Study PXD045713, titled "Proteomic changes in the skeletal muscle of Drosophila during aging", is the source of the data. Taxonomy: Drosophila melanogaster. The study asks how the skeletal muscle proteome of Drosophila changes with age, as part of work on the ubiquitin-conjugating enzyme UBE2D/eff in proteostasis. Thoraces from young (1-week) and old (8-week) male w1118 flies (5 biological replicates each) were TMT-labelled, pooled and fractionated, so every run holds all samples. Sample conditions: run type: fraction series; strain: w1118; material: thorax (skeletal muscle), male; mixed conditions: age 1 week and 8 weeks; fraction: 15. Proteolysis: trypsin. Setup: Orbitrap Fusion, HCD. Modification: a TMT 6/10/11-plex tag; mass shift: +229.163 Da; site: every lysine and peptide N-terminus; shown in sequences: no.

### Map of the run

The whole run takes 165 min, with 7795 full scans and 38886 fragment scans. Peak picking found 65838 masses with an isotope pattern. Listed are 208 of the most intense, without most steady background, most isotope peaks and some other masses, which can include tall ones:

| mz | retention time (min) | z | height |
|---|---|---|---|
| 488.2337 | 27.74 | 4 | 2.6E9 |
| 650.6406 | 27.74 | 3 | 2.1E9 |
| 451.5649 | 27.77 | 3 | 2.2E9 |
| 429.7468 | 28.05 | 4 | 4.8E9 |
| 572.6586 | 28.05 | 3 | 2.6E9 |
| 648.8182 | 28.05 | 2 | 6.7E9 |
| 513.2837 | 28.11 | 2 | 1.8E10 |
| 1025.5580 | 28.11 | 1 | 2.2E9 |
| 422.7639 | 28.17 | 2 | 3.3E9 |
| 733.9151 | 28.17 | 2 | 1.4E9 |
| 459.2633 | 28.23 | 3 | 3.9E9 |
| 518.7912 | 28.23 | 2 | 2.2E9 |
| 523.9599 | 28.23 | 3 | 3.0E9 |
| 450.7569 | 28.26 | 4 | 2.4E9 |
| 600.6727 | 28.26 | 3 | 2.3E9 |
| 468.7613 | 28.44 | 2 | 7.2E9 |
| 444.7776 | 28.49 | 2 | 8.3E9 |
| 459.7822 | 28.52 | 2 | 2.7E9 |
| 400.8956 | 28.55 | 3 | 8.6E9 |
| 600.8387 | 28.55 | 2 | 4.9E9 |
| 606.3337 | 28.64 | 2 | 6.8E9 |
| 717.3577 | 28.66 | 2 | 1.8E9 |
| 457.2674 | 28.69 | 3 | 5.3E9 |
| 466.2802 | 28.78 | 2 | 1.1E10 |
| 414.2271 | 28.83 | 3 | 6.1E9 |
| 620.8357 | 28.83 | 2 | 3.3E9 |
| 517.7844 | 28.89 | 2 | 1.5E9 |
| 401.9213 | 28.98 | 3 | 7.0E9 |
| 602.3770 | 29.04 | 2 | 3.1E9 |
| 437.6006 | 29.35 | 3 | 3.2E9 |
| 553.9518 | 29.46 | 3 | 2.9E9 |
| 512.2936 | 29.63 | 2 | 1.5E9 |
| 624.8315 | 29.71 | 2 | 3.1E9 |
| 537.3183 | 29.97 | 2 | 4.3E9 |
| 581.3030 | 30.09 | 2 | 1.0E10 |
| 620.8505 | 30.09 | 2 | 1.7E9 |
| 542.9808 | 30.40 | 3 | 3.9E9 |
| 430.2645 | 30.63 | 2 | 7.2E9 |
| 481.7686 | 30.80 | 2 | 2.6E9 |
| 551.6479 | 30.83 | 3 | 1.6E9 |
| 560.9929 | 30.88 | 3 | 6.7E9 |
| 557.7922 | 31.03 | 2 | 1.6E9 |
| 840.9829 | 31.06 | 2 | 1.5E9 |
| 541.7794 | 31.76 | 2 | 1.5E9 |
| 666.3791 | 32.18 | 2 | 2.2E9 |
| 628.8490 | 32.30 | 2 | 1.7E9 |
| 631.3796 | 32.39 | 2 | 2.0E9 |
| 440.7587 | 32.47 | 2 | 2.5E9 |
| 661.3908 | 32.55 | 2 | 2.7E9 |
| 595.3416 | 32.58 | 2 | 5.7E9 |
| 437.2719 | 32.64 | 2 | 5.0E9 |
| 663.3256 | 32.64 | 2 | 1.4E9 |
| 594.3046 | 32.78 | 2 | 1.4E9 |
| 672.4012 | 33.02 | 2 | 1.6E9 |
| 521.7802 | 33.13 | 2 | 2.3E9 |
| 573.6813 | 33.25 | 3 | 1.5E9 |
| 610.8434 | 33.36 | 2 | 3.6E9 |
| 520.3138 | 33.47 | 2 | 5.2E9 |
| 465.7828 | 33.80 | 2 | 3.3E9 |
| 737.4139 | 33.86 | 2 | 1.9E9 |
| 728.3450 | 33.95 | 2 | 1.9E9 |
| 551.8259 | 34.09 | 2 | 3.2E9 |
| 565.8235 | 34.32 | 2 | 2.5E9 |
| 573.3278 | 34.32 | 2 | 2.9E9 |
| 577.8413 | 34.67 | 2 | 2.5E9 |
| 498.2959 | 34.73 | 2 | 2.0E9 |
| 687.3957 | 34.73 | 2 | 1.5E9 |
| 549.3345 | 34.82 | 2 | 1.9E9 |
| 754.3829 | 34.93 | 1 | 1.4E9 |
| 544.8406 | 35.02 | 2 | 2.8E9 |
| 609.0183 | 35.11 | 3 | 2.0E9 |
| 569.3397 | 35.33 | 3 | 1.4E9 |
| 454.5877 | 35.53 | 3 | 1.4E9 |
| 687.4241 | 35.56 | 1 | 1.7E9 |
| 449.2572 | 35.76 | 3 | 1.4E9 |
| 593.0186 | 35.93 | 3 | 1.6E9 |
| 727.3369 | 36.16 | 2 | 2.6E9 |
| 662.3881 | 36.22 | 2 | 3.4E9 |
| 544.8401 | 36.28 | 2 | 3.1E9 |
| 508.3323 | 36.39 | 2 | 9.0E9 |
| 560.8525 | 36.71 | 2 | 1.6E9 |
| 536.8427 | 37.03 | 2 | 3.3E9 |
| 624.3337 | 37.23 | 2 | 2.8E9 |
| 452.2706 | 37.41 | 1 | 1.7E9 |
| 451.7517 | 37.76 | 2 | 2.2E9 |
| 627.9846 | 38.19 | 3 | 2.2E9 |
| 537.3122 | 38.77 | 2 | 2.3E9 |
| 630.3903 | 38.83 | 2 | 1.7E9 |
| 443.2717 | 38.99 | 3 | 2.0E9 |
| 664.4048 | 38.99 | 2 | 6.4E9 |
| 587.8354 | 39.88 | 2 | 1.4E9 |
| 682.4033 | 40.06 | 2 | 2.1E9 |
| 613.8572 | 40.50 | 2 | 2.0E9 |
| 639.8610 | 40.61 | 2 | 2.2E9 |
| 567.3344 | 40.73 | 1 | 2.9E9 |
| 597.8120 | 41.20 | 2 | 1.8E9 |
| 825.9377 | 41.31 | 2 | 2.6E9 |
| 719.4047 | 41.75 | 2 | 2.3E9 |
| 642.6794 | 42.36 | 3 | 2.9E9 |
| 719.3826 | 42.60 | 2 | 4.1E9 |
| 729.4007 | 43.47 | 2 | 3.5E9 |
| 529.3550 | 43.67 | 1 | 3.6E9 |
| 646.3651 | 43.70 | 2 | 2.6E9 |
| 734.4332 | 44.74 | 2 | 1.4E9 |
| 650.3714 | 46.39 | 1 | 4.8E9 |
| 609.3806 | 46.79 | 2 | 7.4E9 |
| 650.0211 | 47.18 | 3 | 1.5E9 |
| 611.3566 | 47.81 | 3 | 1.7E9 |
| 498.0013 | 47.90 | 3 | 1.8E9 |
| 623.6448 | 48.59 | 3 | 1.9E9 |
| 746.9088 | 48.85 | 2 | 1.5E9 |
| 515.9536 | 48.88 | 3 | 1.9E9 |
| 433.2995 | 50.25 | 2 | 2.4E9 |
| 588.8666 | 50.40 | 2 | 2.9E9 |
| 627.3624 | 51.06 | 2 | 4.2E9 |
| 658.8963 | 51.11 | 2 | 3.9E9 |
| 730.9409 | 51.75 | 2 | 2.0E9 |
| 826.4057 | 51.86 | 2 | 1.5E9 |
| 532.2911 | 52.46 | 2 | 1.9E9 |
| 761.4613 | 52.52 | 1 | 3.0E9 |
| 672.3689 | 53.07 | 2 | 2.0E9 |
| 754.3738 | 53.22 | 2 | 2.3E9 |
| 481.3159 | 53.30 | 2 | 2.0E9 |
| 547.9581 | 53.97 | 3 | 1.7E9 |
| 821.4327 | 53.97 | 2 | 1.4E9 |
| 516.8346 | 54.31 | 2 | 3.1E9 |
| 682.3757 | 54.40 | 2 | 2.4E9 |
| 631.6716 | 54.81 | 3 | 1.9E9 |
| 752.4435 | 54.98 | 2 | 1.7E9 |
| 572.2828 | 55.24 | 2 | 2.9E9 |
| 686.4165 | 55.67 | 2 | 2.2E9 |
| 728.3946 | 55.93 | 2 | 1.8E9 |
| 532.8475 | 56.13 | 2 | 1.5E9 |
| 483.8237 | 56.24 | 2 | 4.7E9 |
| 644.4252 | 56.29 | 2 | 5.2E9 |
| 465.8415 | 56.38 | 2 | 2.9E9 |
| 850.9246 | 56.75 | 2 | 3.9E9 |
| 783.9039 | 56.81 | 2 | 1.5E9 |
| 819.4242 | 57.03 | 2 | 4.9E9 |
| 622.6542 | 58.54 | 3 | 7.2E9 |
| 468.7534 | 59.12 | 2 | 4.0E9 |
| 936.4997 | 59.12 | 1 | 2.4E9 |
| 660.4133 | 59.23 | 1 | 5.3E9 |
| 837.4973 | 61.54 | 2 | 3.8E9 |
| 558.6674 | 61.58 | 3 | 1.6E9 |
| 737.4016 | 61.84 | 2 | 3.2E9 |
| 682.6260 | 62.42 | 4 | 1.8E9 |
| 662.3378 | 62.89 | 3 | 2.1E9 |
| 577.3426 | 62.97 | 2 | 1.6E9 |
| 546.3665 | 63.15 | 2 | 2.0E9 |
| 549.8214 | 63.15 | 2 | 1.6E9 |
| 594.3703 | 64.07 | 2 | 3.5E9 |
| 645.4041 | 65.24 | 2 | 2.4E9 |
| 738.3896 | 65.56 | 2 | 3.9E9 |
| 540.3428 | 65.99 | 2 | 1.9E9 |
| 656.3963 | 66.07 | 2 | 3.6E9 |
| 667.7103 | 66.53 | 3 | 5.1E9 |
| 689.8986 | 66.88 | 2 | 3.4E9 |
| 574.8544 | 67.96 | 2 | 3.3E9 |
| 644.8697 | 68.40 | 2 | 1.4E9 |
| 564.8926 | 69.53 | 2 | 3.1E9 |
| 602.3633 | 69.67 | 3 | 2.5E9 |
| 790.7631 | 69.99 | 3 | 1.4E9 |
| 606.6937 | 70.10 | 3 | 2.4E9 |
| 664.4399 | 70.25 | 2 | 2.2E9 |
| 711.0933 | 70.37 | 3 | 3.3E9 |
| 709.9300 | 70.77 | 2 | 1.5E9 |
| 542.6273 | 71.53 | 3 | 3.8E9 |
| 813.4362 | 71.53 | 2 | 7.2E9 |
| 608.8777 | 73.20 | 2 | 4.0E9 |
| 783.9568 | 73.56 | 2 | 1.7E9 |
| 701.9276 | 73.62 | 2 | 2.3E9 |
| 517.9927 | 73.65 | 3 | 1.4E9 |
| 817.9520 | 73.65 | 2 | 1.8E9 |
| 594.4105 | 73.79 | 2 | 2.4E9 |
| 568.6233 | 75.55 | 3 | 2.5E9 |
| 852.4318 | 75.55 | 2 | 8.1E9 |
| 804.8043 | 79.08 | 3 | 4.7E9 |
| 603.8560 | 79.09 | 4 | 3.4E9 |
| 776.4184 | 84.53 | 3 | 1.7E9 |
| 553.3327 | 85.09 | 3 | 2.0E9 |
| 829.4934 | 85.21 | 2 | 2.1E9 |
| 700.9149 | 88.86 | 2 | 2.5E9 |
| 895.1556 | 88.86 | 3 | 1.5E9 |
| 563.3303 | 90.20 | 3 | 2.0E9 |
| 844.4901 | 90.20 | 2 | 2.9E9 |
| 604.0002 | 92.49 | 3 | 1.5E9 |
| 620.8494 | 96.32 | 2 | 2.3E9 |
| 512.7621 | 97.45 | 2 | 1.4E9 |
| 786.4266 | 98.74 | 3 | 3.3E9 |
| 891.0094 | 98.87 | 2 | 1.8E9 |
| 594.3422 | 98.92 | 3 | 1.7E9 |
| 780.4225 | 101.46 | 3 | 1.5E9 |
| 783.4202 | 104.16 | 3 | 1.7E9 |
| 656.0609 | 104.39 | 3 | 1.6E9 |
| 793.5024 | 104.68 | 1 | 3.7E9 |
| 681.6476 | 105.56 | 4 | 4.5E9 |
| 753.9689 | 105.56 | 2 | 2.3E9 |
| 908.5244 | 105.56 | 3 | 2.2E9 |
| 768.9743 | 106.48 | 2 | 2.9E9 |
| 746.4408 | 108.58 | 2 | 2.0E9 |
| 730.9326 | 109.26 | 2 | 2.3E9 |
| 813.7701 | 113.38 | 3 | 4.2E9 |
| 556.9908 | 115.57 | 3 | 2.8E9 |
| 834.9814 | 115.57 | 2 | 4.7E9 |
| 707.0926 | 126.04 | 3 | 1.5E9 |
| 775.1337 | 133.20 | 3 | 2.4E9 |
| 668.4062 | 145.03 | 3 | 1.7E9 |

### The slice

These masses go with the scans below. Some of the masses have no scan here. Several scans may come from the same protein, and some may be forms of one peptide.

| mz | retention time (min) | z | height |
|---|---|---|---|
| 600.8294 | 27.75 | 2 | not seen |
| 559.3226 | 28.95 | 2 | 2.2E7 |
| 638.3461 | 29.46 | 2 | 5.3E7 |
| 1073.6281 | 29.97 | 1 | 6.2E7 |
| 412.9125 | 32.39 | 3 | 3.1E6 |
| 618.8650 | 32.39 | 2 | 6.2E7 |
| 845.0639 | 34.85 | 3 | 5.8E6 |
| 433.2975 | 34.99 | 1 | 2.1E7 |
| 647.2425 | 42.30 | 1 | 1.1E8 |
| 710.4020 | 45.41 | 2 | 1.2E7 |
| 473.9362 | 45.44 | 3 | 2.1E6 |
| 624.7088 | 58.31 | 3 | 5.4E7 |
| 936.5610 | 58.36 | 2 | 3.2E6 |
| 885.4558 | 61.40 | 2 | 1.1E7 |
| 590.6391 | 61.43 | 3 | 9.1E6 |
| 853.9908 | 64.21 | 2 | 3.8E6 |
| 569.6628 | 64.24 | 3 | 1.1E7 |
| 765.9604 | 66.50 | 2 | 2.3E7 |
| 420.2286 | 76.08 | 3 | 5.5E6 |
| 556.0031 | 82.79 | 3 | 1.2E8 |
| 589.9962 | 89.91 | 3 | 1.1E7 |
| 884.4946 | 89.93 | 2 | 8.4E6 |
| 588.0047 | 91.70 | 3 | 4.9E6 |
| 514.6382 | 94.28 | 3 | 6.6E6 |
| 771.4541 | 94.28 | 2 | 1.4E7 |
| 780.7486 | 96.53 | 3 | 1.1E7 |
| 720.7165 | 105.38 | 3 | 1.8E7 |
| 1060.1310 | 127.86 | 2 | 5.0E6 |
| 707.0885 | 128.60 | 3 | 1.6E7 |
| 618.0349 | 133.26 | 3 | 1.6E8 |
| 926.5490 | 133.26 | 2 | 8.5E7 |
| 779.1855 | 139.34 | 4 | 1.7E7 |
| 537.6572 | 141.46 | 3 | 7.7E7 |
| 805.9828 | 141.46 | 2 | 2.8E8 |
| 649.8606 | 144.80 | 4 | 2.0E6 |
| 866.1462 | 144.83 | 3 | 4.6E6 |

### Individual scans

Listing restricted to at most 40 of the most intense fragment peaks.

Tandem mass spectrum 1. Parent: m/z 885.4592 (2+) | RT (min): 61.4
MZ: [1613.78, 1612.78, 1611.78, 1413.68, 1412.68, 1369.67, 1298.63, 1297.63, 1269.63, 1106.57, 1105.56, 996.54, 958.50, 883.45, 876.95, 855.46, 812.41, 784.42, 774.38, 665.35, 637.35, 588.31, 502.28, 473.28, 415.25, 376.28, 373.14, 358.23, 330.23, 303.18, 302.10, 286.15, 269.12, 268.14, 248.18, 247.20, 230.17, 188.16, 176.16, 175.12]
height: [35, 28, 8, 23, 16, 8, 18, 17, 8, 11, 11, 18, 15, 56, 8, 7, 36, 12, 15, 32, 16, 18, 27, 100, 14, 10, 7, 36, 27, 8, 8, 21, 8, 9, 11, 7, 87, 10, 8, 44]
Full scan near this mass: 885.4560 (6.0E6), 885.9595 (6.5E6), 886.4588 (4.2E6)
Best candidate: QGSYFAIGEDAVQR 0.99
From: Protein lethal(3)malignant blood neoplasm 1 (l(3)mbn, P52302)
Fragment matches:
  175.12 y1
  230.17 whole tag
  286.15 y2-NH3
  302.10 int. GED
  303.18 y2
  330.23 a1
  358.23 b1
  373.14 int. GEDA
  415.25 b2
  473.28 y4
  502.28 b3
  588.31 y5
  637.35 a4
  665.35 b4
  774.38 y7
  784.42 a5
  812.41 b5
  855.46 a6
  876.95 precursor-NH3++
  883.45 b6
  958.50 y9
  996.54 b7
  1105.56 y10
  1106.57 y10 13C
  1269.63 a10
  1297.63 b10
  1298.63 b10 13C
  1412.68 y13
  1413.68 y13 13C

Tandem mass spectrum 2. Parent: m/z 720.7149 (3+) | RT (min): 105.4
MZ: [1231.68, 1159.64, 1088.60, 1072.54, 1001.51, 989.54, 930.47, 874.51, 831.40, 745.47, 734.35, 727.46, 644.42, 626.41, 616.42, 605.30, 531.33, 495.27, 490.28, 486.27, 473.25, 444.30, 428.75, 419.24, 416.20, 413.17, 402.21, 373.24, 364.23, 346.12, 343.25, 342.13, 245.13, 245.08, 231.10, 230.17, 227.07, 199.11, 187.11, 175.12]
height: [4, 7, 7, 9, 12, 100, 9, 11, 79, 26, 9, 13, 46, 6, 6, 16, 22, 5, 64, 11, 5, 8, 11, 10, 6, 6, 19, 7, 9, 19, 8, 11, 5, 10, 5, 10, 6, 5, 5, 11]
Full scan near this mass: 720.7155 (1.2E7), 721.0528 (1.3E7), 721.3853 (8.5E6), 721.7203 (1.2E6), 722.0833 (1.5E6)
Best candidate: LTSLTEDVAAVPEDAPFR 0.99
From: WD repeat-containing protein 37 (Wdr37, Q9VE73)
Fragment matches:
  175.12 y1
  227.07 int. ED-H2O
  230.17 whole tag
  231.10 int. TE
  245.08 int. ED
  245.13 int. PF
  342.13 int. PED
  343.25 b1
  346.12 int. TED
  402.21 y3-NH3
  413.17 int. PEDA
  416.20 y7++
  419.24 y3
  444.30 b2
  473.25 y4-NH3
  490.28 y4
  531.33 b3
  605.30 y5
  616.42 a4
  626.41 b4-H2O
  644.42 b4
  727.46 b5-H2O
  734.35 y6
  745.47 b5
  831.40 y7
  874.51 b6
  930.47 y8
  989.54 b7
  1001.51 y9
  1072.54 y10
  1088.60 b8
  1159.64 b9

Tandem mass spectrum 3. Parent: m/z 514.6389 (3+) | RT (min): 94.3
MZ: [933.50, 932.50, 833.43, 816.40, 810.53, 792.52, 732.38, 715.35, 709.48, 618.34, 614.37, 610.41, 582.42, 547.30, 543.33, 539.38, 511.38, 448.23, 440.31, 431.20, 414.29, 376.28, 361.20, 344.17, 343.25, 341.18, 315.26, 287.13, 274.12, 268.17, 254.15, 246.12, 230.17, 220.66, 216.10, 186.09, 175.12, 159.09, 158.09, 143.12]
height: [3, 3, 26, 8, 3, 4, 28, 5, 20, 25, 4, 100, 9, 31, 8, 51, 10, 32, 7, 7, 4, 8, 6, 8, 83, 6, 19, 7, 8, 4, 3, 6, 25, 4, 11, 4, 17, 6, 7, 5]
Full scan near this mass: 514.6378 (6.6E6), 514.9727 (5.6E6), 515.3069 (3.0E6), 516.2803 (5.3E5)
Best candidate: IPVAVTNAVSWR 0.99
From: Adaptor protein complex 1, mu subunit (AP-1mu, O62531)
Fragment matches:
  158.09 y1-NH3
  159.09 imm(W)
  175.12 y1
  186.09 int. NA
  216.10 int. TN
  230.17 whole tag
  246.12 int. SW-CO
  268.17 int. PVA
  274.12 int. SW
  287.13 int. TNA
  315.26 a1
  343.25 b1
  344.17 y2-NH3
  361.20 y2
  431.20 y3-NH3
  440.31 b2
  448.23 y3
  511.38 a3
  539.38 b3
  547.30 y4
  582.42 a4
  610.41 b4
  618.34 y5
  709.48 b5
  715.35 y6-NH3
  732.38 y6
  792.52 b6-H2O
  810.53 b6
  816.40 y7-NH3
  833.43 y7
  932.50 y8
  933.50 y8 13C

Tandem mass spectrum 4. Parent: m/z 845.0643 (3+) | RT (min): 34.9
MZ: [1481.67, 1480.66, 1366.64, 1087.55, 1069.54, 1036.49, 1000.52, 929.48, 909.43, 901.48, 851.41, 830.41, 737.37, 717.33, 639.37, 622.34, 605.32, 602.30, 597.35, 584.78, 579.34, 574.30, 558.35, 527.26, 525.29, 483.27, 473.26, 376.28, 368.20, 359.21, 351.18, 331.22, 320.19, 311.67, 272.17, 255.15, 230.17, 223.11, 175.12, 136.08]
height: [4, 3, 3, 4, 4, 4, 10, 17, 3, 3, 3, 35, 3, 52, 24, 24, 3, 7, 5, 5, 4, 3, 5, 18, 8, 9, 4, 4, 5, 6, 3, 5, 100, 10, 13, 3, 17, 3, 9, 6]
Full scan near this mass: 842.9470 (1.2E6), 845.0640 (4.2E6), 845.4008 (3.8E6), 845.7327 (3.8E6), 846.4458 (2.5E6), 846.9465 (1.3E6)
Best candidate: ENEDLVASYDDGQNDPNRPR 0.99
From: RILP-like protein homolog (Rilpl, O76878)
Fragment matches:
  136.08 imm(Y)
  175.12 y1
  230.17 whole tag
  255.15 y2-NH3
  272.17 y2
  311.67 y5-NH3++
  320.19 y5++
  331.22 a1
  359.21 b1
  368.20 int. PNR
  473.26 b2
  525.29 y4-NH3
  527.26 y9++
  574.30 a3
  584.78 y10++
  602.30 b3
  622.34 y5-NH3
  639.37 y5
  717.33 b4
  737.37 y6-NH3
  830.41 b5
  851.41 y7-NH3
  901.48 a6
  929.48 b6
  1000.52 b7
  1036.49 y9-NH3
  1069.54 b8-H2O
  1087.55 b8
  1480.66 b11
  1481.67 b11 13C

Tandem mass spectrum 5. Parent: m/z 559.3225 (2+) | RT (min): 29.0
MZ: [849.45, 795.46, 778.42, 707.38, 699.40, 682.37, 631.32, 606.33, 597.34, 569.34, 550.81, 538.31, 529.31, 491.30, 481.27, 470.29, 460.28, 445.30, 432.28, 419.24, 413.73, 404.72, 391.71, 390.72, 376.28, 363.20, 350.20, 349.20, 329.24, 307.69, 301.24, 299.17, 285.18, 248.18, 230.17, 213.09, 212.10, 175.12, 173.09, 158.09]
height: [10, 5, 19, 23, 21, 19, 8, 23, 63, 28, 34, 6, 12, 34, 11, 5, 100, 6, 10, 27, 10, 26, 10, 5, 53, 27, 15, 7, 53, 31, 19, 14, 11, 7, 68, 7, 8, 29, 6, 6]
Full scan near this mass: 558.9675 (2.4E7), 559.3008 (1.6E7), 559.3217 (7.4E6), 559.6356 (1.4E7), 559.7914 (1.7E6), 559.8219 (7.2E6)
Best candidate: TRPDIMR 0.45; something else 0.55
From: 1-acylglycerol-3-phosphate O-acyltransferase ABHD5 (puml, Q5U191), if the peptide is right
Fragment matches:
  158.09 y1-NH3
  175.12 y1
  230.17 whole tag
  350.20 b4++
  419.24 y3
  470.29 b2-NH3
  550.81 precursor-NH3++
  631.32 y5
  682.37 b4-NH3
  699.40 b4
  795.46 b5-NH3
Probably mixed in: VMHQTAATDDK, charge 3, m/z 558.97; its peaks: y1 376.28, b2 460.28, y2 491.30, b3 597.34, y3 606.33, y4 707.38, y5 778.42, y6 849.45

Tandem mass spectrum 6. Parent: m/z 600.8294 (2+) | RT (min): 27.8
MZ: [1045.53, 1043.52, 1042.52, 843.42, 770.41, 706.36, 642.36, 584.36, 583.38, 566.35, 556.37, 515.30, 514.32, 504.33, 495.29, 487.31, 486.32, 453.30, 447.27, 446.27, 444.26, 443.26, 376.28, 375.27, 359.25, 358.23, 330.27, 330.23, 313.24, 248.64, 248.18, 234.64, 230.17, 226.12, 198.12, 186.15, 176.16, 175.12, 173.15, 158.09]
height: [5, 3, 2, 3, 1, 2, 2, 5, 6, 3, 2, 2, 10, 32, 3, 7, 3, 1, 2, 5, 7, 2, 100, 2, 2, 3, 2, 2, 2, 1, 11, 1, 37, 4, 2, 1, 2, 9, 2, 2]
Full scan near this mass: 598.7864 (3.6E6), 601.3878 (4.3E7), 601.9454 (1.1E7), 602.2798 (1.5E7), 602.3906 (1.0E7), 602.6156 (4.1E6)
Best candidate: QHFQQQR 0.90
From: Trehalose transporter 1 (Tret1, A1Z8N1)
Fragment matches:
  158.09 y1-NH3
  175.12 y1
  230.17 whole tag
  330.23 a1
  358.23 b1
  495.29 b2
  642.36 b3
  706.36 y5
  770.41 b4
  843.42 y6

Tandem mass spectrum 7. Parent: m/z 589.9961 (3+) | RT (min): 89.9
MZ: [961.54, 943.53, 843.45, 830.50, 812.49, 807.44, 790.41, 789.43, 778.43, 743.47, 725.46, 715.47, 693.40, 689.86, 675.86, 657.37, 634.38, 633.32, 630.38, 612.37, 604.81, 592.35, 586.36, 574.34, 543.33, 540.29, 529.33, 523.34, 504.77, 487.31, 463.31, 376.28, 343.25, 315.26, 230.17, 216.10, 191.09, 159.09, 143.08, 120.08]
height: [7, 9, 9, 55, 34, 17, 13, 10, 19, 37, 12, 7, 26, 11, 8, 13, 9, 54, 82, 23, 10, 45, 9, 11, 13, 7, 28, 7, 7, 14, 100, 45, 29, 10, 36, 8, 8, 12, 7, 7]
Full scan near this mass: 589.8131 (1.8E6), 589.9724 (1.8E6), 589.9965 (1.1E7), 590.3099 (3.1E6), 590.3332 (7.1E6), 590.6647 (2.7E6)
Best candidate: IWTISMNTESK 0.99
From: 1-acylglycerol-3-phosphate O-acyltransferase ABHD5 (puml, Q5U191)
Fragment matches:
  159.09 imm(W)
  216.10 int. NT
  230.17 whole tag
  315.26 a1
  343.25 b1
  376.28 y1
  463.31 y2
  529.33 b2
  574.34 y3-H2O
  592.35 y3
  612.37 b3-H2O
  630.38 b3
  693.40 y4
  715.47 a4
  725.46 b4-H2O
  743.47 b4
  789.43 y5-H2O
  790.41 y5-NH3
  807.44 y5
  812.49 b5-H2O
  830.50 b5
  943.53 b6-H2O
  961.54 b6
Probably mixed in: SLGFSGM(+15.99)WNGLTPR, charge 3, m/z 589.97; its peaks: b3 487.31, y5 543.33, b4 634.38, y6 657.37, b6 778.43, y7 843.45

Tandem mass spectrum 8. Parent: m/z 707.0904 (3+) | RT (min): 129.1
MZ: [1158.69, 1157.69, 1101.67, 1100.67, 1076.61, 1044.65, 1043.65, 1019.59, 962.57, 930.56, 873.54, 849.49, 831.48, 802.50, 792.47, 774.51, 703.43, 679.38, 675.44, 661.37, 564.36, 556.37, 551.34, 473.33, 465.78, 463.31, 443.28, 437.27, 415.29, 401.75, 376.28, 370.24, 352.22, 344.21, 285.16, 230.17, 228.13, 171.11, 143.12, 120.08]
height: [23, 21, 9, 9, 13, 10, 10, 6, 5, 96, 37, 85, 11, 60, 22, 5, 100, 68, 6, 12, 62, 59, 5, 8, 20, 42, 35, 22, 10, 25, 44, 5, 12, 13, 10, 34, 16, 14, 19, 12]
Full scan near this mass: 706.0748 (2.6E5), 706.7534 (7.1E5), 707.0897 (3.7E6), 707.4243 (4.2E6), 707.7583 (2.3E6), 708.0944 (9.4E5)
Best candidate: NVIFVAGLGGIGLDTSK 0.99
From: Alcohol dehydrogenase (Adh, P00334)
Fragment matches:
  120.08 imm(F)
  143.12 int. VA-CO
  171.11 int. VA
  228.13 int. VAG
  230.17 whole tag
  285.16 int. GLGG
  344.21 b1
  376.28 y1
  415.29 a2
  443.28 b2
  463.31 y2
  556.37 b3
  564.36 y3
  661.37 y4-H2O
  675.44 a4
  679.38 y4
  703.43 b4
  774.51 a5
  792.47 y5
  802.50 b5
  831.48 y6-H2O
  849.49 y6
  873.54 b6
  930.56 b7
  962.57 y7
  1019.59 y8
  1043.65 b8
  1044.65 b8 13C
  1076.61 y9
  1100.67 b9
  1101.67 b9 13C
  1157.69 b10
  1158.69 b10 13C

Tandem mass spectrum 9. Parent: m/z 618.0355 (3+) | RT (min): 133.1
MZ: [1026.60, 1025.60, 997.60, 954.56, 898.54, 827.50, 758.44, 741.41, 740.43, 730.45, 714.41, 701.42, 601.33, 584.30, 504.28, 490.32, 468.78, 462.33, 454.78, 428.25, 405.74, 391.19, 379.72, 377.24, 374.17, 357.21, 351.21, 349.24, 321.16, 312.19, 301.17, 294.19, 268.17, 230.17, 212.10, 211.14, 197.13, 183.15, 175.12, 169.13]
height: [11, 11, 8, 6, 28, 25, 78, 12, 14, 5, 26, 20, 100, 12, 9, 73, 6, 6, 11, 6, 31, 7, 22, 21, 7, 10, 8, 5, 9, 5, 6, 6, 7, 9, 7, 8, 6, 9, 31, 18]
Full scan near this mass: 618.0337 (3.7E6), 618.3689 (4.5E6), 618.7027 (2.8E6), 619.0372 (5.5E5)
Best candidate: FLPNGPVALLPLTDR 0.99
From: Ubiquinone biosynthesis monooxygenase COQ6, mitochondrial (Coq6, Q9VMQ5)
Fragment matches:
  169.13 int. PV-CO
  175.12 y1
  183.15 int. LP-CO
  197.13 int. PV
  211.14 int. LP
  212.10 int. PN
  230.17 whole tag
  268.17 int. PVA
  301.17 y5++
  312.19 int. PLT
  349.24 a1
  374.17 y3-NH3
  377.24 b1
  391.19 y3
  405.74 y7-NH3++
  462.33 a2
  490.32 b2
  504.28 y4
  584.30 y5-NH3
  601.33 y5
  701.42 b4
  714.41 y6
  730.45 a5
  740.43 b5-H2O
  741.41 b5-NH3
  758.44 b5
  827.50 y7
  898.54 y8
  954.56 b7
  997.60 y9
  1025.60 b8
  1026.60 b8 13C

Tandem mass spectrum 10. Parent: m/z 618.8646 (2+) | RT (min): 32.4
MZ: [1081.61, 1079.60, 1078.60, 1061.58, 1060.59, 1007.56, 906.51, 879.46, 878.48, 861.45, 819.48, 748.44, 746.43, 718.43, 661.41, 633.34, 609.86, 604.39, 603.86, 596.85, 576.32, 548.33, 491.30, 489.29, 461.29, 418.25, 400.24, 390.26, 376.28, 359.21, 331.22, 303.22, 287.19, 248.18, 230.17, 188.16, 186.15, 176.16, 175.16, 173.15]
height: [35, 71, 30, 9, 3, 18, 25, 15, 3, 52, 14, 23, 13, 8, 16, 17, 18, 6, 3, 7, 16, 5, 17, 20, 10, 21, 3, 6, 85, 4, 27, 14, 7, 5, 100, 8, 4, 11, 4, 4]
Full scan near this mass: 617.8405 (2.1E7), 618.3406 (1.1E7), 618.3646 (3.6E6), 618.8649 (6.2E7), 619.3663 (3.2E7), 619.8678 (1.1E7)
Best candidate: TSASGLDK 0.99
From: Uncharacterized protein, isoform A (CG18499, Q9VKQ0)
Fragment matches:
  230.17 whole tag
  303.22 a1
  331.22 b1
  376.28 y1
  390.26 a2
  400.24 b2-H2O
  418.25 b2
  461.29 a3
  489.29 b3
  491.30 y2
  548.33 a4
  576.32 b4
  604.39 y3
  609.86 precursor-H2O++
  633.34 b5
  661.41 y4
  718.43 a6
  746.43 b6
  748.44 y5
  819.48 y6
  861.45 b7
  906.51 y7

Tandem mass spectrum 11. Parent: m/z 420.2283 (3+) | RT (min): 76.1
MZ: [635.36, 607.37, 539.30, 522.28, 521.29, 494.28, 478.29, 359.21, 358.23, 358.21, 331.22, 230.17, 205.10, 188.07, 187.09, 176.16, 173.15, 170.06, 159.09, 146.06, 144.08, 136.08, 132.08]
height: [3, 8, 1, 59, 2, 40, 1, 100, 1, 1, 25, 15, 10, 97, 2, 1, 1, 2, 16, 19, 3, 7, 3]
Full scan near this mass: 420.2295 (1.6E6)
Best candidate: not identified

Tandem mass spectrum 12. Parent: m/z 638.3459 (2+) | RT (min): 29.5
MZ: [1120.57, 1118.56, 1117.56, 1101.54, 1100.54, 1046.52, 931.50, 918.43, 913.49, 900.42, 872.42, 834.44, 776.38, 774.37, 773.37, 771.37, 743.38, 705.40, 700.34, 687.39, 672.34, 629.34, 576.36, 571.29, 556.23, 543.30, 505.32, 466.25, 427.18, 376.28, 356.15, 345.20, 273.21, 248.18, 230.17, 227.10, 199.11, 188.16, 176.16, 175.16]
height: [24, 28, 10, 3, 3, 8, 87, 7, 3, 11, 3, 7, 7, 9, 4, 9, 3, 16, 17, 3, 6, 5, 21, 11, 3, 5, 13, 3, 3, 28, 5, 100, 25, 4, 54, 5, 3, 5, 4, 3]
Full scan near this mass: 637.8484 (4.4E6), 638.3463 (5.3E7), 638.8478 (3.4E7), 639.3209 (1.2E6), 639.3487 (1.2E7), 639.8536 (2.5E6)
Best candidate: DPEEAEK 0.99
From: Small ribosomal subunit protein uS2 (sta, P38979)
Fragment matches:
  199.11 int. PE-CO
  227.10 int. PE
  230.17 whole tag
  345.20 b1
  356.15 int. PEE
  376.28 y1
  427.18 int. PEEA
  466.25 y6++
  505.32 y2
  543.30 a3
  556.23 int. PEEAE
  571.29 b3
  576.36 y3
  629.34 precursor-H2O++
  672.34 a4
  687.39 y4-H2O
  700.34 b4
  705.40 y4
  743.38 a5
  771.37 b5
  834.44 y5
  872.42 a6
  900.42 b6
  913.49 y6-H2O
  931.50 y6

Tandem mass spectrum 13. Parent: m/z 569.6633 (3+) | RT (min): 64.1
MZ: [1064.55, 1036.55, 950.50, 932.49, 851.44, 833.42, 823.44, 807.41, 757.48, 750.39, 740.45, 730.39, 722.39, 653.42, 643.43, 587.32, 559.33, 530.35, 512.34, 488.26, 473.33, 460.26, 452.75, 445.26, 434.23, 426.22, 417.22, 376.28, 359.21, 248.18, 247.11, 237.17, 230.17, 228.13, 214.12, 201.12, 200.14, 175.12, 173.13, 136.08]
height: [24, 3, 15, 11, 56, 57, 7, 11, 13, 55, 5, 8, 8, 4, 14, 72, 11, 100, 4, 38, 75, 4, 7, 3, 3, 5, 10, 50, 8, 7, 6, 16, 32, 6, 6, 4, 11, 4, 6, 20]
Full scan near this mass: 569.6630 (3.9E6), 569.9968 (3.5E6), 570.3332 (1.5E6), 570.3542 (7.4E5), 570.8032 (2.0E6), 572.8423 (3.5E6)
Best candidate: EEVYTVNIGPK 0.99
From: GH15894p (cg2736, Q9W0X1)
Fragment matches:
  136.08 imm(Y)
  173.13 int. TV-CO
  200.14 int. NI-CO
  201.12 int. TV
  214.12 int. VN
  228.13 int. NI
  230.17 whole tag
  237.17 y2++
  359.21 b1
  376.28 y1
  460.26 a2
  473.33 y2
  488.26 b2
  512.34 y3-H2O
  530.35 y3
  559.33 a3
  587.32 b3
  643.43 y4
  722.39 a4
  740.45 y5-NH3
  750.39 b4
  757.48 y5
  823.44 a5
  833.42 b5-H2O
  851.44 b5
  932.49 b6-H2O
  950.50 b6
  1036.55 a7
  1064.55 b7

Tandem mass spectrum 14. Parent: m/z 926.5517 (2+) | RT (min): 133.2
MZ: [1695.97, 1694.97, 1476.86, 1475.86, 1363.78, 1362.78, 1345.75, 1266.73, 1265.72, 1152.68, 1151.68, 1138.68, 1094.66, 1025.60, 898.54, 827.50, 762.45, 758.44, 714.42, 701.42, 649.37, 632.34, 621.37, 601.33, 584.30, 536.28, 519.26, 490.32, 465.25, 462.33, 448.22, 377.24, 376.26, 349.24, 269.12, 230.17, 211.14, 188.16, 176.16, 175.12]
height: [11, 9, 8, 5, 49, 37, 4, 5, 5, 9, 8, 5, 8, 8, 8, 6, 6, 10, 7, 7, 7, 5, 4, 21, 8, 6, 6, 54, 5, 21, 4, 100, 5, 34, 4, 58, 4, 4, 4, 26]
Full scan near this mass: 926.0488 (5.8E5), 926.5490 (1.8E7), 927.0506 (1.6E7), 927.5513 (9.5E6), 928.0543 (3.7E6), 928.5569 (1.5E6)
Same neutral mass as scan 9, at another charge and at about the same time. Recurring here: scan 9's b4, b5, b8, y1, y5, y6, y7 and y8.
Best candidate: FLPNGPVALLPLTDR 0.99
From: Ubiquinone biosynthesis monooxygenase COQ6, mitochondrial (Coq6, Q9VMQ5)
Fragment matches:
  175.12 y1
  211.14 int. LP
  230.17 whole tag
  269.12 int. PNG
  349.24 a1
  377.24 b1
  462.33 a2
  465.25 int. PNGPV
  490.32 b2
  536.28 int. PNGPVA
  584.30 y5-NH3
  601.33 y5
  701.42 b4
  714.42 y6
  758.44 b5
  827.50 y7
  898.54 y8
  1025.60 b8
  1094.66 y10
  1138.68 b9
  1151.68 y11
  1152.68 y11 13C
  1265.72 y12
  1266.73 y12 13C
  1345.75 y13-NH3
  1362.78 y13
  1363.78 y13 13C
  1475.86 y14
  1476.86 y14 13C

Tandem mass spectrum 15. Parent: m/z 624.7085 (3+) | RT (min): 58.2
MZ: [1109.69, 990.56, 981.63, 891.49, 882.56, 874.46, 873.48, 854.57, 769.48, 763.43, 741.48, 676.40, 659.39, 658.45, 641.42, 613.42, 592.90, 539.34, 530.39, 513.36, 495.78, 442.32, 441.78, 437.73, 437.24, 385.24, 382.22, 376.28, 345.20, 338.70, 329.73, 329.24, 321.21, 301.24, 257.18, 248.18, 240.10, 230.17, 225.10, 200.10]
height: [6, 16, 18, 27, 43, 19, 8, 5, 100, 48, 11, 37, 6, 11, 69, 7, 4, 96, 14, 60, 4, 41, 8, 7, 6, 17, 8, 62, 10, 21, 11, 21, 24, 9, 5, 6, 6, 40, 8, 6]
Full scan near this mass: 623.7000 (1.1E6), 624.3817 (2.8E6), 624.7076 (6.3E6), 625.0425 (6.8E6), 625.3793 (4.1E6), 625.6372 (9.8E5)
Best candidate: VIAQQLVQSHYK 0.99
From: LD21067p (PAPLA1, Q9VLS7)
Fragment matches:
  200.10 int. AQ
  225.10 int. SH
  230.17 whole tag
  301.24 a1
  329.24 b1
  338.70 y3++
  376.28 y1
  382.22 y4++
  437.24 y5-H2O++
  437.73 y5-NH3++
  442.32 b2
  495.78 y6++
  513.36 b3
  539.34 y2
  613.42 a4
  641.42 b4
  676.40 y3
  741.48 a5
  763.43 y4
  769.48 b5
  854.57 a6
  873.48 y5-H2O
  874.46 y5-NH3
  882.56 b6
  891.49 y5
  981.63 b7
  990.56 y6
  1109.69 b8

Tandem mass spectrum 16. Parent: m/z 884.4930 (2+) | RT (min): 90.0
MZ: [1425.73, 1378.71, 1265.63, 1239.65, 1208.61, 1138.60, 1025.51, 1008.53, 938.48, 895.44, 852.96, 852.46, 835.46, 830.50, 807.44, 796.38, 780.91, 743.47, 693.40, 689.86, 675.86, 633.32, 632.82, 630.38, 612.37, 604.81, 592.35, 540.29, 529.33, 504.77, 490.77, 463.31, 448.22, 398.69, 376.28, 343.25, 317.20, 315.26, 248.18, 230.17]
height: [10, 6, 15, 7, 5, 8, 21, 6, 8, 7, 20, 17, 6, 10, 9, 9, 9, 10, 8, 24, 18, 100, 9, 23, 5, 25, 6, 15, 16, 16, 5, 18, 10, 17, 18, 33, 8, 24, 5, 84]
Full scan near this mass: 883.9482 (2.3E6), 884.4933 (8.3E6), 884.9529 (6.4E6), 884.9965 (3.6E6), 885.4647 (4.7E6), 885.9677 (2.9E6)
The same neutral mass as scan 7, in a different charge state and at about the same time. Recurring here: that scan's b3, b4, b5, y1, y2, y3, y4 and y5.
Best candidate: IWTISMNTESK 0.99
From: 1-acylglycerol-3-phosphate O-acyltransferase ABHD5 (puml, Q5U191)
Fragment matches:
  230.17 whole tag
  315.26 a1
  343.25 b1
  376.28 y1
  463.31 y2
  529.33 b2
  592.35 y3
  612.37 b3-H2O
  630.38 b3
  693.40 y4
  743.47 b4
  807.44 y5
  830.50 b5
  938.48 y6
  1025.51 y7
  1138.60 y8
  1239.65 y9
  1425.73 y10

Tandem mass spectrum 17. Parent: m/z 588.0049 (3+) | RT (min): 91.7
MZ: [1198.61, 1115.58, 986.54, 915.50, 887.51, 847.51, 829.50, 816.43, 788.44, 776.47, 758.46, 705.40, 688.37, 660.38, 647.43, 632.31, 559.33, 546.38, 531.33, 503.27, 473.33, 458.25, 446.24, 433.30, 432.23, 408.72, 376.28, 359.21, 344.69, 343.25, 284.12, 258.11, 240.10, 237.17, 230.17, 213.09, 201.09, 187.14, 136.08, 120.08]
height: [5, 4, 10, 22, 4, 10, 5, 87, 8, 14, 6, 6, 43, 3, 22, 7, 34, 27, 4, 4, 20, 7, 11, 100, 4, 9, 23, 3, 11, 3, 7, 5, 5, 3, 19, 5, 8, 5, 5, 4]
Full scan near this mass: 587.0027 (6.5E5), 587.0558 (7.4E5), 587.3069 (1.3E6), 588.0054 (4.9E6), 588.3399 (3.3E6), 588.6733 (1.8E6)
Best candidate: ESIEQVAETLGK 0.99
From: MIP10388p (CG10559-RB, C4XVF5)
Fragment matches:
  201.09 int. AE
  230.17 whole tag
  240.10 int. EQ-H2O
  258.11 int. EQ
  359.21 b1
  376.28 y1
  433.30 y2
  446.24 b2
  531.33 a3
  546.38 y3
  559.33 b3
  647.43 y4
  660.38 a4
  688.37 b4
  758.46 y5-H2O
  776.47 y5
  788.44 a5
  816.43 b5
  829.50 y6-H2O
  847.51 y6
  887.51 a6
  915.50 b6
  986.54 b7
  1115.58 b8
  1198.61 b9-H2O

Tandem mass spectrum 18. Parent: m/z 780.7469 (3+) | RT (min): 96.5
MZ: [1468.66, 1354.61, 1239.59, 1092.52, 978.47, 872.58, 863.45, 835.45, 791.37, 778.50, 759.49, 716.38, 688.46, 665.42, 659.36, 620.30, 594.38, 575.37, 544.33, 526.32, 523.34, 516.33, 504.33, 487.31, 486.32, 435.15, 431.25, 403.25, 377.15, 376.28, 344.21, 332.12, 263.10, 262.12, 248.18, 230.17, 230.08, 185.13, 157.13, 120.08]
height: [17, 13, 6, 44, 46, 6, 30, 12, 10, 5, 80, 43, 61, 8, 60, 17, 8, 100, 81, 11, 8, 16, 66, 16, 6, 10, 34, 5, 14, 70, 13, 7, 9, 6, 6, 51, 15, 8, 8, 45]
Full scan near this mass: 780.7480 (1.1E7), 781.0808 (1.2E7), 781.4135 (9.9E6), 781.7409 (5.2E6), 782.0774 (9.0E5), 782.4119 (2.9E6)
Best candidate: NSIDGFDNFDNIALAQK 0.99
From: Clathrin heavy chain (Chc, P29742)
Fragment matches:
  120.08 imm(F)
  157.13 int. IA-CO
  185.13 int. IA
  230.08 int. DN
  230.17 whole tag
  262.12 int. NF
  263.10 int. FD
  344.21 b1
  376.28 y1
  377.15 int. FDN
  403.25 a2
  431.25 b2
  435.15 int. DGFD
  486.32 y2-H2O
  487.31 y2-NH3
  504.33 y2
  516.33 a3
  526.32 b3-H2O
  544.33 b3
  575.37 y3
  659.36 b4
  688.46 y4
  716.38 b5
  759.49 y5
  835.45 a6
  863.45 b6
  872.58 y6
  978.47 b7
  1092.52 b8
  1239.59 b9
  1354.61 b10
  1468.66 b11

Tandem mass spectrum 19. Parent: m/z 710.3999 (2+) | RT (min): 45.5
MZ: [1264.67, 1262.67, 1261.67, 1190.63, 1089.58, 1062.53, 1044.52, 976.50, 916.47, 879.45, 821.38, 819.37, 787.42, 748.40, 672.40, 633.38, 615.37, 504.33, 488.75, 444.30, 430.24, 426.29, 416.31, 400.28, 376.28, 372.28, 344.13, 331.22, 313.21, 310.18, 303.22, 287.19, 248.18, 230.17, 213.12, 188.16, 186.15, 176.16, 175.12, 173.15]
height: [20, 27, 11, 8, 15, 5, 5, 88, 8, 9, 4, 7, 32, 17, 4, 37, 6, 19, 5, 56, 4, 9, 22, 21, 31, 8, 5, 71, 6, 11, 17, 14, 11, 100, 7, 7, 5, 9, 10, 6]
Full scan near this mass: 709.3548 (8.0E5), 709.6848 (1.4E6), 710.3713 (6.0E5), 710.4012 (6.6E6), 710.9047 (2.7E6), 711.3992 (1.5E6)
Best candidate: TLPMDEQK 0.99
From: Acyl-coenzyme A oxidase (CG17544, Q95TH0)
Fragment matches:
  230.17 whole tag
  303.22 a1
  331.22 b1
  344.13 int. PMD
  376.28 y1
  416.31 a2
  426.29 b2-H2O
  444.30 b2
  488.75 y6++
  504.33 y2
  615.37 y3-H2O
  633.38 y3
  672.40 b4
  748.40 y4
  787.42 b5
  879.45 y5
  916.47 b6
  976.50 y6
  1044.52 b7
  1089.58 y7

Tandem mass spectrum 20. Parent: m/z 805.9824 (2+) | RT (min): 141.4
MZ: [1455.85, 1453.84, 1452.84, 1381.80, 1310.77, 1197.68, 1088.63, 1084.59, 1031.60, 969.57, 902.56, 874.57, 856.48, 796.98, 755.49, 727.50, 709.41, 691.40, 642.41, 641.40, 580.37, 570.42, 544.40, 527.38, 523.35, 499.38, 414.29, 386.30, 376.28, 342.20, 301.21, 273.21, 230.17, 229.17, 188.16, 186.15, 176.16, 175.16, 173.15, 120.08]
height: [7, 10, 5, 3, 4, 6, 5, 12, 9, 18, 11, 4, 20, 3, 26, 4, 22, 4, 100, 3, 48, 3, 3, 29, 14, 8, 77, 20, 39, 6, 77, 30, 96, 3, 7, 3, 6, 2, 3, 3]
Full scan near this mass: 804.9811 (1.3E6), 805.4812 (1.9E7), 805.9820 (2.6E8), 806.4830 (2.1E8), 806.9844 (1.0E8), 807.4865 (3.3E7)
Best candidate: ALIDLFEGFK 0.99
From: Clathrin heavy chain (Chc, P29742)
Fragment matches:
  120.08 imm(F)
  230.17 whole tag
  273.21 a1
  301.21 b1
  342.20 int. LID
  376.28 y1
  386.30 a2
  414.29 b2
  499.38 a3
  523.35 y2
  527.38 b3
  580.37 y3
  642.41 b4
  691.40 y4-H2O
  709.41 y4
  727.50 a5
  755.49 b5
  796.98 precursor-H2O++
  856.48 y5
  874.57 a6
  902.56 b6
  969.57 y6
  1031.60 b7
  1084.59 y7
  1088.63 b8
  1197.68 y8
  1310.77 y9

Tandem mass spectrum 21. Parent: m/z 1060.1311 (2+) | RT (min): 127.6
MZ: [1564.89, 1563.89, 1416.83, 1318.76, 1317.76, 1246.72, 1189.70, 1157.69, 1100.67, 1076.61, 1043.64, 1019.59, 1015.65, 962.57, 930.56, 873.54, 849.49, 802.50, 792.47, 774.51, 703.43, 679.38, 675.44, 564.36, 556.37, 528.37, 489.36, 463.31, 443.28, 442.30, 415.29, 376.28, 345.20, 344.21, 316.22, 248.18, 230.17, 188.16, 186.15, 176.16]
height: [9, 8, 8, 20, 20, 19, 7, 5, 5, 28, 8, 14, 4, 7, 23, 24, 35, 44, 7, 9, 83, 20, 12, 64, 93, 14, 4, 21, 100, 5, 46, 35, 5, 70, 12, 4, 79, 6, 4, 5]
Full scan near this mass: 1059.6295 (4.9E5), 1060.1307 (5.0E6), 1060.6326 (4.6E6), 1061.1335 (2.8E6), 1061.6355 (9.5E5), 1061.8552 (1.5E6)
The same neutral mass as scan 8, in a different charge state, but 2 min earlier. Shared peaks include that scan's y2, y3, y4, y5, y6, y7, y8 and y9.
Best candidate: NVIFVAGLGGIGLDTSK 0.99
From: Alcohol dehydrogenase (Adh, P00334)
Fragment matches:
  230.17 whole tag
  316.22 a1
  344.21 b1
  376.28 y1
  415.29 a2
  443.28 b2
  463.31 y2
  528.37 a3
  556.37 b3
  564.36 y3
  675.44 a4
  679.38 y4
  703.43 b4
  774.51 a5
  792.47 y5
  802.50 b5
  849.49 y6
  873.54 b6
  930.56 b7
  962.57 y7
  1015.65 a8
  1019.59 y8
  1043.64 b8
  1076.61 y9
  1100.67 b9
  1157.69 b10
  1189.70 y10
  1246.72 y11
  1317.76 y12
  1318.76 y12 13C
  1416.83 y13
  1563.89 y14
  1564.89 y14 13C

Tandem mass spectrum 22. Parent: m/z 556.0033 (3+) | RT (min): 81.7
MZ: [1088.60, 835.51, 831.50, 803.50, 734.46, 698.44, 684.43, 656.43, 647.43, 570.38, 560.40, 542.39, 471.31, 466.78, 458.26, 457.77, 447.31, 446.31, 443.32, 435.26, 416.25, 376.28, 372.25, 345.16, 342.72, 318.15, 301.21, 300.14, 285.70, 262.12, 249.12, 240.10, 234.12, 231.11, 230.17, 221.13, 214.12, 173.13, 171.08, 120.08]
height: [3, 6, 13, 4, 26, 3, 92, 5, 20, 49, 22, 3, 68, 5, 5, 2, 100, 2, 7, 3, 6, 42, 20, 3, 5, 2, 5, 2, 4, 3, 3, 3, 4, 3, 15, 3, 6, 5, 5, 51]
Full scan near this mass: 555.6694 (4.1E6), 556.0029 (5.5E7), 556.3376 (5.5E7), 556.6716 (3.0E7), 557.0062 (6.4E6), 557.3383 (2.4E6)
Best candidate: AAVVNFTSSLAK 0.99
From: Alcohol dehydrogenase (Adh, P00334)
Fragment matches:
  120.08 imm(F)
  214.12 int. VN
  221.13 int. FT-CO
  230.17 whole tag
  231.11 int. FT-H2O
  234.12 int. NF-CO
  249.12 int. FT
  262.12 int. NF
  301.21 b1
  372.25 b2
  376.28 y1
  443.32 a3
  447.31 y2
  471.31 b3
  542.39 y3-H2O
  560.40 y3
  570.38 b4
  647.43 y4
  656.43 a5
  684.43 b5
  734.46 y5
  803.50 a6
  831.50 b6
  835.51 y6
  1088.60 b9-H2O

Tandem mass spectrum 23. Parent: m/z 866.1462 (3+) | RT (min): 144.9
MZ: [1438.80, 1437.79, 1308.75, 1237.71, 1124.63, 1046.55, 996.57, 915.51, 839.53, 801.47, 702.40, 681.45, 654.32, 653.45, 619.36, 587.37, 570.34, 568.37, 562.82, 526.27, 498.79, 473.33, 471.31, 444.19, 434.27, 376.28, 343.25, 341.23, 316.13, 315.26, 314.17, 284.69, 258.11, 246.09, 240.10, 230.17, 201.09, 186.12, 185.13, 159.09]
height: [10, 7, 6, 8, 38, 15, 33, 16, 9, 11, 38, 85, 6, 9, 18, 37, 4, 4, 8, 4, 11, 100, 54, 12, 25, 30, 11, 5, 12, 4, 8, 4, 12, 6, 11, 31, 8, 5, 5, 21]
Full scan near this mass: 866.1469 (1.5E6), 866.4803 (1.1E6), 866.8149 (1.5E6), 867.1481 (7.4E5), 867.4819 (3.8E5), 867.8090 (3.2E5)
Best candidate: IQPLWEQLAEIMNVDNPK 0.99
From: Thioredoxin domain-containing protein 5 homolog (prtp, Q9VYV3)
Fragment matches:
  159.09 imm(W)
  185.13 int. LA
  201.09 int. AE
  230.17 whole tag
  240.10 int. EQ-H2O
  246.09 int. MN
  258.11 int. EQ
  314.17 int. LAE
  315.26 a1
  316.13 int. WE
  343.25 b1
  376.28 y1
  444.19 int. WEQ
  471.31 b2
  473.33 y2
  526.27 int. PLWE
  568.37 b3
  570.34 y3-NH3
  587.37 y3
  653.45 a4
  654.32 int. PLWEQ
  681.45 b4
  702.40 y4
  801.47 y5
  915.51 y6
  996.57 b6
  1046.55 y7
  1124.63 b7
  1237.71 b8
  1308.75 b9
  1437.79 b10
  1438.80 b10 13C

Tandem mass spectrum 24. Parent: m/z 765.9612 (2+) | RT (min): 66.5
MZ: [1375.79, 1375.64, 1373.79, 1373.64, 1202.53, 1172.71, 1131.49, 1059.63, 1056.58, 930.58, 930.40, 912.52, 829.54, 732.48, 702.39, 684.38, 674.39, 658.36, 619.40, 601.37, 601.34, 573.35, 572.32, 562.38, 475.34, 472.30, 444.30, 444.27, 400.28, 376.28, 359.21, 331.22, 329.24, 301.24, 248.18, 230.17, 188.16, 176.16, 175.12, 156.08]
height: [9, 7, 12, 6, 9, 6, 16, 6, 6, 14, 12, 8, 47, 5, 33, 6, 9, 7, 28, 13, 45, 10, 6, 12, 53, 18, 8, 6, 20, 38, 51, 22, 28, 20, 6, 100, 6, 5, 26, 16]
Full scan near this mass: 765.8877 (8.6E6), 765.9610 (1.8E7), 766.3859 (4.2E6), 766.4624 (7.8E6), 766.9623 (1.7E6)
Best candidate: ELETPIGSVK 0.99
From: Acyl-coenzyme A oxidase (CG17544, Q95TH0)
Fragment matches:
  230.17 whole tag
  331.22 a1
  359.21 b1
  376.28 y1
  444.30 a2
  472.30 b2
  475.34 y2
  562.38 y3
  573.35 a3
  601.34 b3
  619.40 y4
  674.39 a4
  684.38 b4-H2O
  702.39 b4
  732.48 y5
  829.54 y6
  912.52 b6
  930.58 y7
  1056.58 b8
  1059.63 y8
  1172.71 y9

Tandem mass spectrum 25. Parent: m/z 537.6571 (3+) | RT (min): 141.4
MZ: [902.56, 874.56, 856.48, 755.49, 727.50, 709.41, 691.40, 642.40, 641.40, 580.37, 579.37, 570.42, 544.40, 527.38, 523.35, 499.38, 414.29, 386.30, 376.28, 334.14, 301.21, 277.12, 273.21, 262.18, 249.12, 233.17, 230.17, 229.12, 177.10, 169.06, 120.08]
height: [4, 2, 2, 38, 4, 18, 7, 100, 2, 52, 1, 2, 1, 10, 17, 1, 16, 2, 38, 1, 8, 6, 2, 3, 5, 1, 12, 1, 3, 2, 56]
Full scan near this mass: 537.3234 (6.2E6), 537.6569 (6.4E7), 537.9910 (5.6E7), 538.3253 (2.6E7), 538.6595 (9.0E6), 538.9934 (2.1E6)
Same neutral mass as scan 20, at another charge and at about the same time. The peaks in common include scan 20's b4, b5, b6, y1, y2, y3, y4 and y5.
Best candidate: ALIDLFEGFK 0.99
From: Clathrin heavy chain (Chc, P29742)
Fragment matches:
  120.08 imm(F)
  229.12 int. ID
  230.17 whole tag
  249.12 int. FE-CO
  262.18 y2++
  273.21 a1
  277.12 int. FE
  301.21 b1
  334.14 int. FEG
  376.28 y1
  386.30 a2
  414.29 b2
  499.38 a3
  523.35 y2
  527.38 b3
  580.37 y3
  642.40 b4
  691.40 y4-H2O
  709.41 y4
  727.50 a5
  755.49 b5
  856.48 y5
  874.56 a6
  902.56 b6

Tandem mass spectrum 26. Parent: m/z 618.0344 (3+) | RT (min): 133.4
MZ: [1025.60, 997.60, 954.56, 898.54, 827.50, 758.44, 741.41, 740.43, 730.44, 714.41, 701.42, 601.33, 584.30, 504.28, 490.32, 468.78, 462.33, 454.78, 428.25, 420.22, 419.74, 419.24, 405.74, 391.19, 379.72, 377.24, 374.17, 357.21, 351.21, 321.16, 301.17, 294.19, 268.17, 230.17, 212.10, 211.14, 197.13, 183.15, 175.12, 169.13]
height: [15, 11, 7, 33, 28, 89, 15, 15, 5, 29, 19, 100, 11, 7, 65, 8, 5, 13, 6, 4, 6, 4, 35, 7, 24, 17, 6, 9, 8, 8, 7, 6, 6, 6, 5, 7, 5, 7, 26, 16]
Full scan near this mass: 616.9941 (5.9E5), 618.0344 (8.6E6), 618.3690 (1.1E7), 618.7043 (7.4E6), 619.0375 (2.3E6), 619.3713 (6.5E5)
Same precursor as scan 9 and at about the same time. The peaks in common include scan 9's y3, y4, y5, y5++, y6, y7, y8 and y9.
Best candidate: FLPNGPVALLPLTDR 0.99
From: Ubiquinone biosynthesis monooxygenase COQ6, mitochondrial (Coq6, Q9VMQ5)
Fragment matches:
  169.13 int. PV-CO
  175.12 y1
  183.15 int. LP-CO
  197.13 int. PV
  211.14 int. LP
  212.10 int. PN
  230.17 whole tag
  268.17 int. PVA
  301.17 y5++
  374.17 y3-NH3
  377.24 b1
  391.19 y3
  405.74 y7-NH3++
  462.33 a2
  490.32 b2
  504.28 y4
  584.30 y5-NH3
  601.33 y5
  701.42 b4
  714.41 y6
  730.44 a5
  740.43 b5-H2O
  741.41 b5-NH3
  758.44 b5
  827.50 y7
  898.54 y8
  954.56 b7
  997.60 y9
  1025.60 b8

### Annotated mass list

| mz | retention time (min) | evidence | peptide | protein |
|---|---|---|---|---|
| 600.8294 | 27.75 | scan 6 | QHFQQQR | Tret1 |
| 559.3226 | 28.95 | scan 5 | TRPDIMR (only a guess) | puml, if the peptide is right |
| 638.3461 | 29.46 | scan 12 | DPEEAEK | sta |
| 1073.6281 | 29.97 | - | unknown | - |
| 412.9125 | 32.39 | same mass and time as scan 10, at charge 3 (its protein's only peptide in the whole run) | TSASGLDK | Uncharacterized protein, isoform A (Q9VKQ0) (rests on one peptide) |
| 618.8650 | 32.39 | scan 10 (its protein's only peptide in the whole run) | TSASGLDK | Uncharacterized protein, isoform A (Q9VKQ0) (rests on one peptide) |
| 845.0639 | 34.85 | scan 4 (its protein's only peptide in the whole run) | ENEDLVASYDDGQNDPNRPR | Rilpl (rests on one peptide) |
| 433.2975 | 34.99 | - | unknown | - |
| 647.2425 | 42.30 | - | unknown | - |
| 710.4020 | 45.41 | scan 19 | TLPMDEQK | Acyl-coenzyme A oxidase (Q95TH0) |
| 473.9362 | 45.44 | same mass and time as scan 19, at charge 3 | TLPMDEQK | Acyl-coenzyme A oxidase (Q95TH0) |
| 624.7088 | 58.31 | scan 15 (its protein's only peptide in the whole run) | VIAQQLVQSHYK | PAPLA1 (rests on one peptide) |
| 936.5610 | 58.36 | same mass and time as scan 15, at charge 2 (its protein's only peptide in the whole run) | VIAQQLVQSHYK | PAPLA1 (rests on one peptide) |
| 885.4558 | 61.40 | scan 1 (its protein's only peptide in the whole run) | QGSYFAIGEDAVQR | l(3)mbn (rests on one peptide) |
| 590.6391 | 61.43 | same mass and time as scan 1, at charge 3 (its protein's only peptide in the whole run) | QGSYFAIGEDAVQR | l(3)mbn (rests on one peptide) |
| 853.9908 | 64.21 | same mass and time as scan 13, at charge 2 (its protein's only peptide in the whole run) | EEVYTVNIGPK | GH15894p (Q9W0X1) (rests on one peptide) |
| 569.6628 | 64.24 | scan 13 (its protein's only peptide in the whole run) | EEVYTVNIGPK | GH15894p (Q9W0X1) (rests on one peptide) |
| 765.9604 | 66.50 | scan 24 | ELETPIGSVK | Acyl-coenzyme A oxidase (Q95TH0) |
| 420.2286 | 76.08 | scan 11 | unknown | - |
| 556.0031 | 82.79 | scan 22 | AAVVNFTSSLAK | Adh |
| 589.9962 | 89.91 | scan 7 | IWTISMNTESK | puml |
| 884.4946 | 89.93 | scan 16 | IWTISMNTESK | puml |
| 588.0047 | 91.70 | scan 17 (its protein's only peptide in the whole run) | ESIEQVAETLGK | MIP10388p (C4XVF5) (rests on one peptide) |
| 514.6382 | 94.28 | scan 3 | IPVAVTNAVSWR | AP-1mu |
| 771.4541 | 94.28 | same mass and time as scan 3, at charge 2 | IPVAVTNAVSWR | AP-1mu |
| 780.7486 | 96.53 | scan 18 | NSIDGFDNFDNIALAQK | Chc |
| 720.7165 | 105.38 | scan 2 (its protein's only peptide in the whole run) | LTSLTEDVAAVPEDAPFR | Wdr37 (rests on one peptide) |
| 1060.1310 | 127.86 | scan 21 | NVIFVAGLGGIGLDTSK | Adh |
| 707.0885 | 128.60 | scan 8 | NVIFVAGLGGIGLDTSK | Adh |
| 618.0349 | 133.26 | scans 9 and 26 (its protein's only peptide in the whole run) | FLPNGPVALLPLTDR | Coq6 (rests on one peptide) |
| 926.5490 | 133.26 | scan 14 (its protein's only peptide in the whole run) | FLPNGPVALLPLTDR | Coq6 (rests on one peptide) |
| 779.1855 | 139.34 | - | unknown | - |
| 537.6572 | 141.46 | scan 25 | ALIDLFEGFK | Chc |
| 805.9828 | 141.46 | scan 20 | ALIDLFEGFK | Chc |
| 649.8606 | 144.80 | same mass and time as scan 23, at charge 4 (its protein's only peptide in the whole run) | IQPLWEQLAEIMNVDNPK | prtp (rests on one peptide) |
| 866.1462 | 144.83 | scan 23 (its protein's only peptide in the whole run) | IQPLWEQLAEIMNVDNPK | prtp (rests on one peptide) |

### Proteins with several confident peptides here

- Scans 8, 21 and 22: 2 peptides of Alcohol dehydrogenase (Adh, P00334). These scans cover residues 9-25 and 158-169 of its 256 residues.
- Scans 18, 20 and 25: 2 peptides of Clathrin heavy chain (Chc, P29742). These scans cover residues 698-707 and 1483-1499 of its 1678 residues.
- Scans 19 and 24: 2 peptides of Acyl-coenzyme A oxidase (CG17544, Q95TH0). These scans cover residues 64-71 and 475-484 of its 693 residues.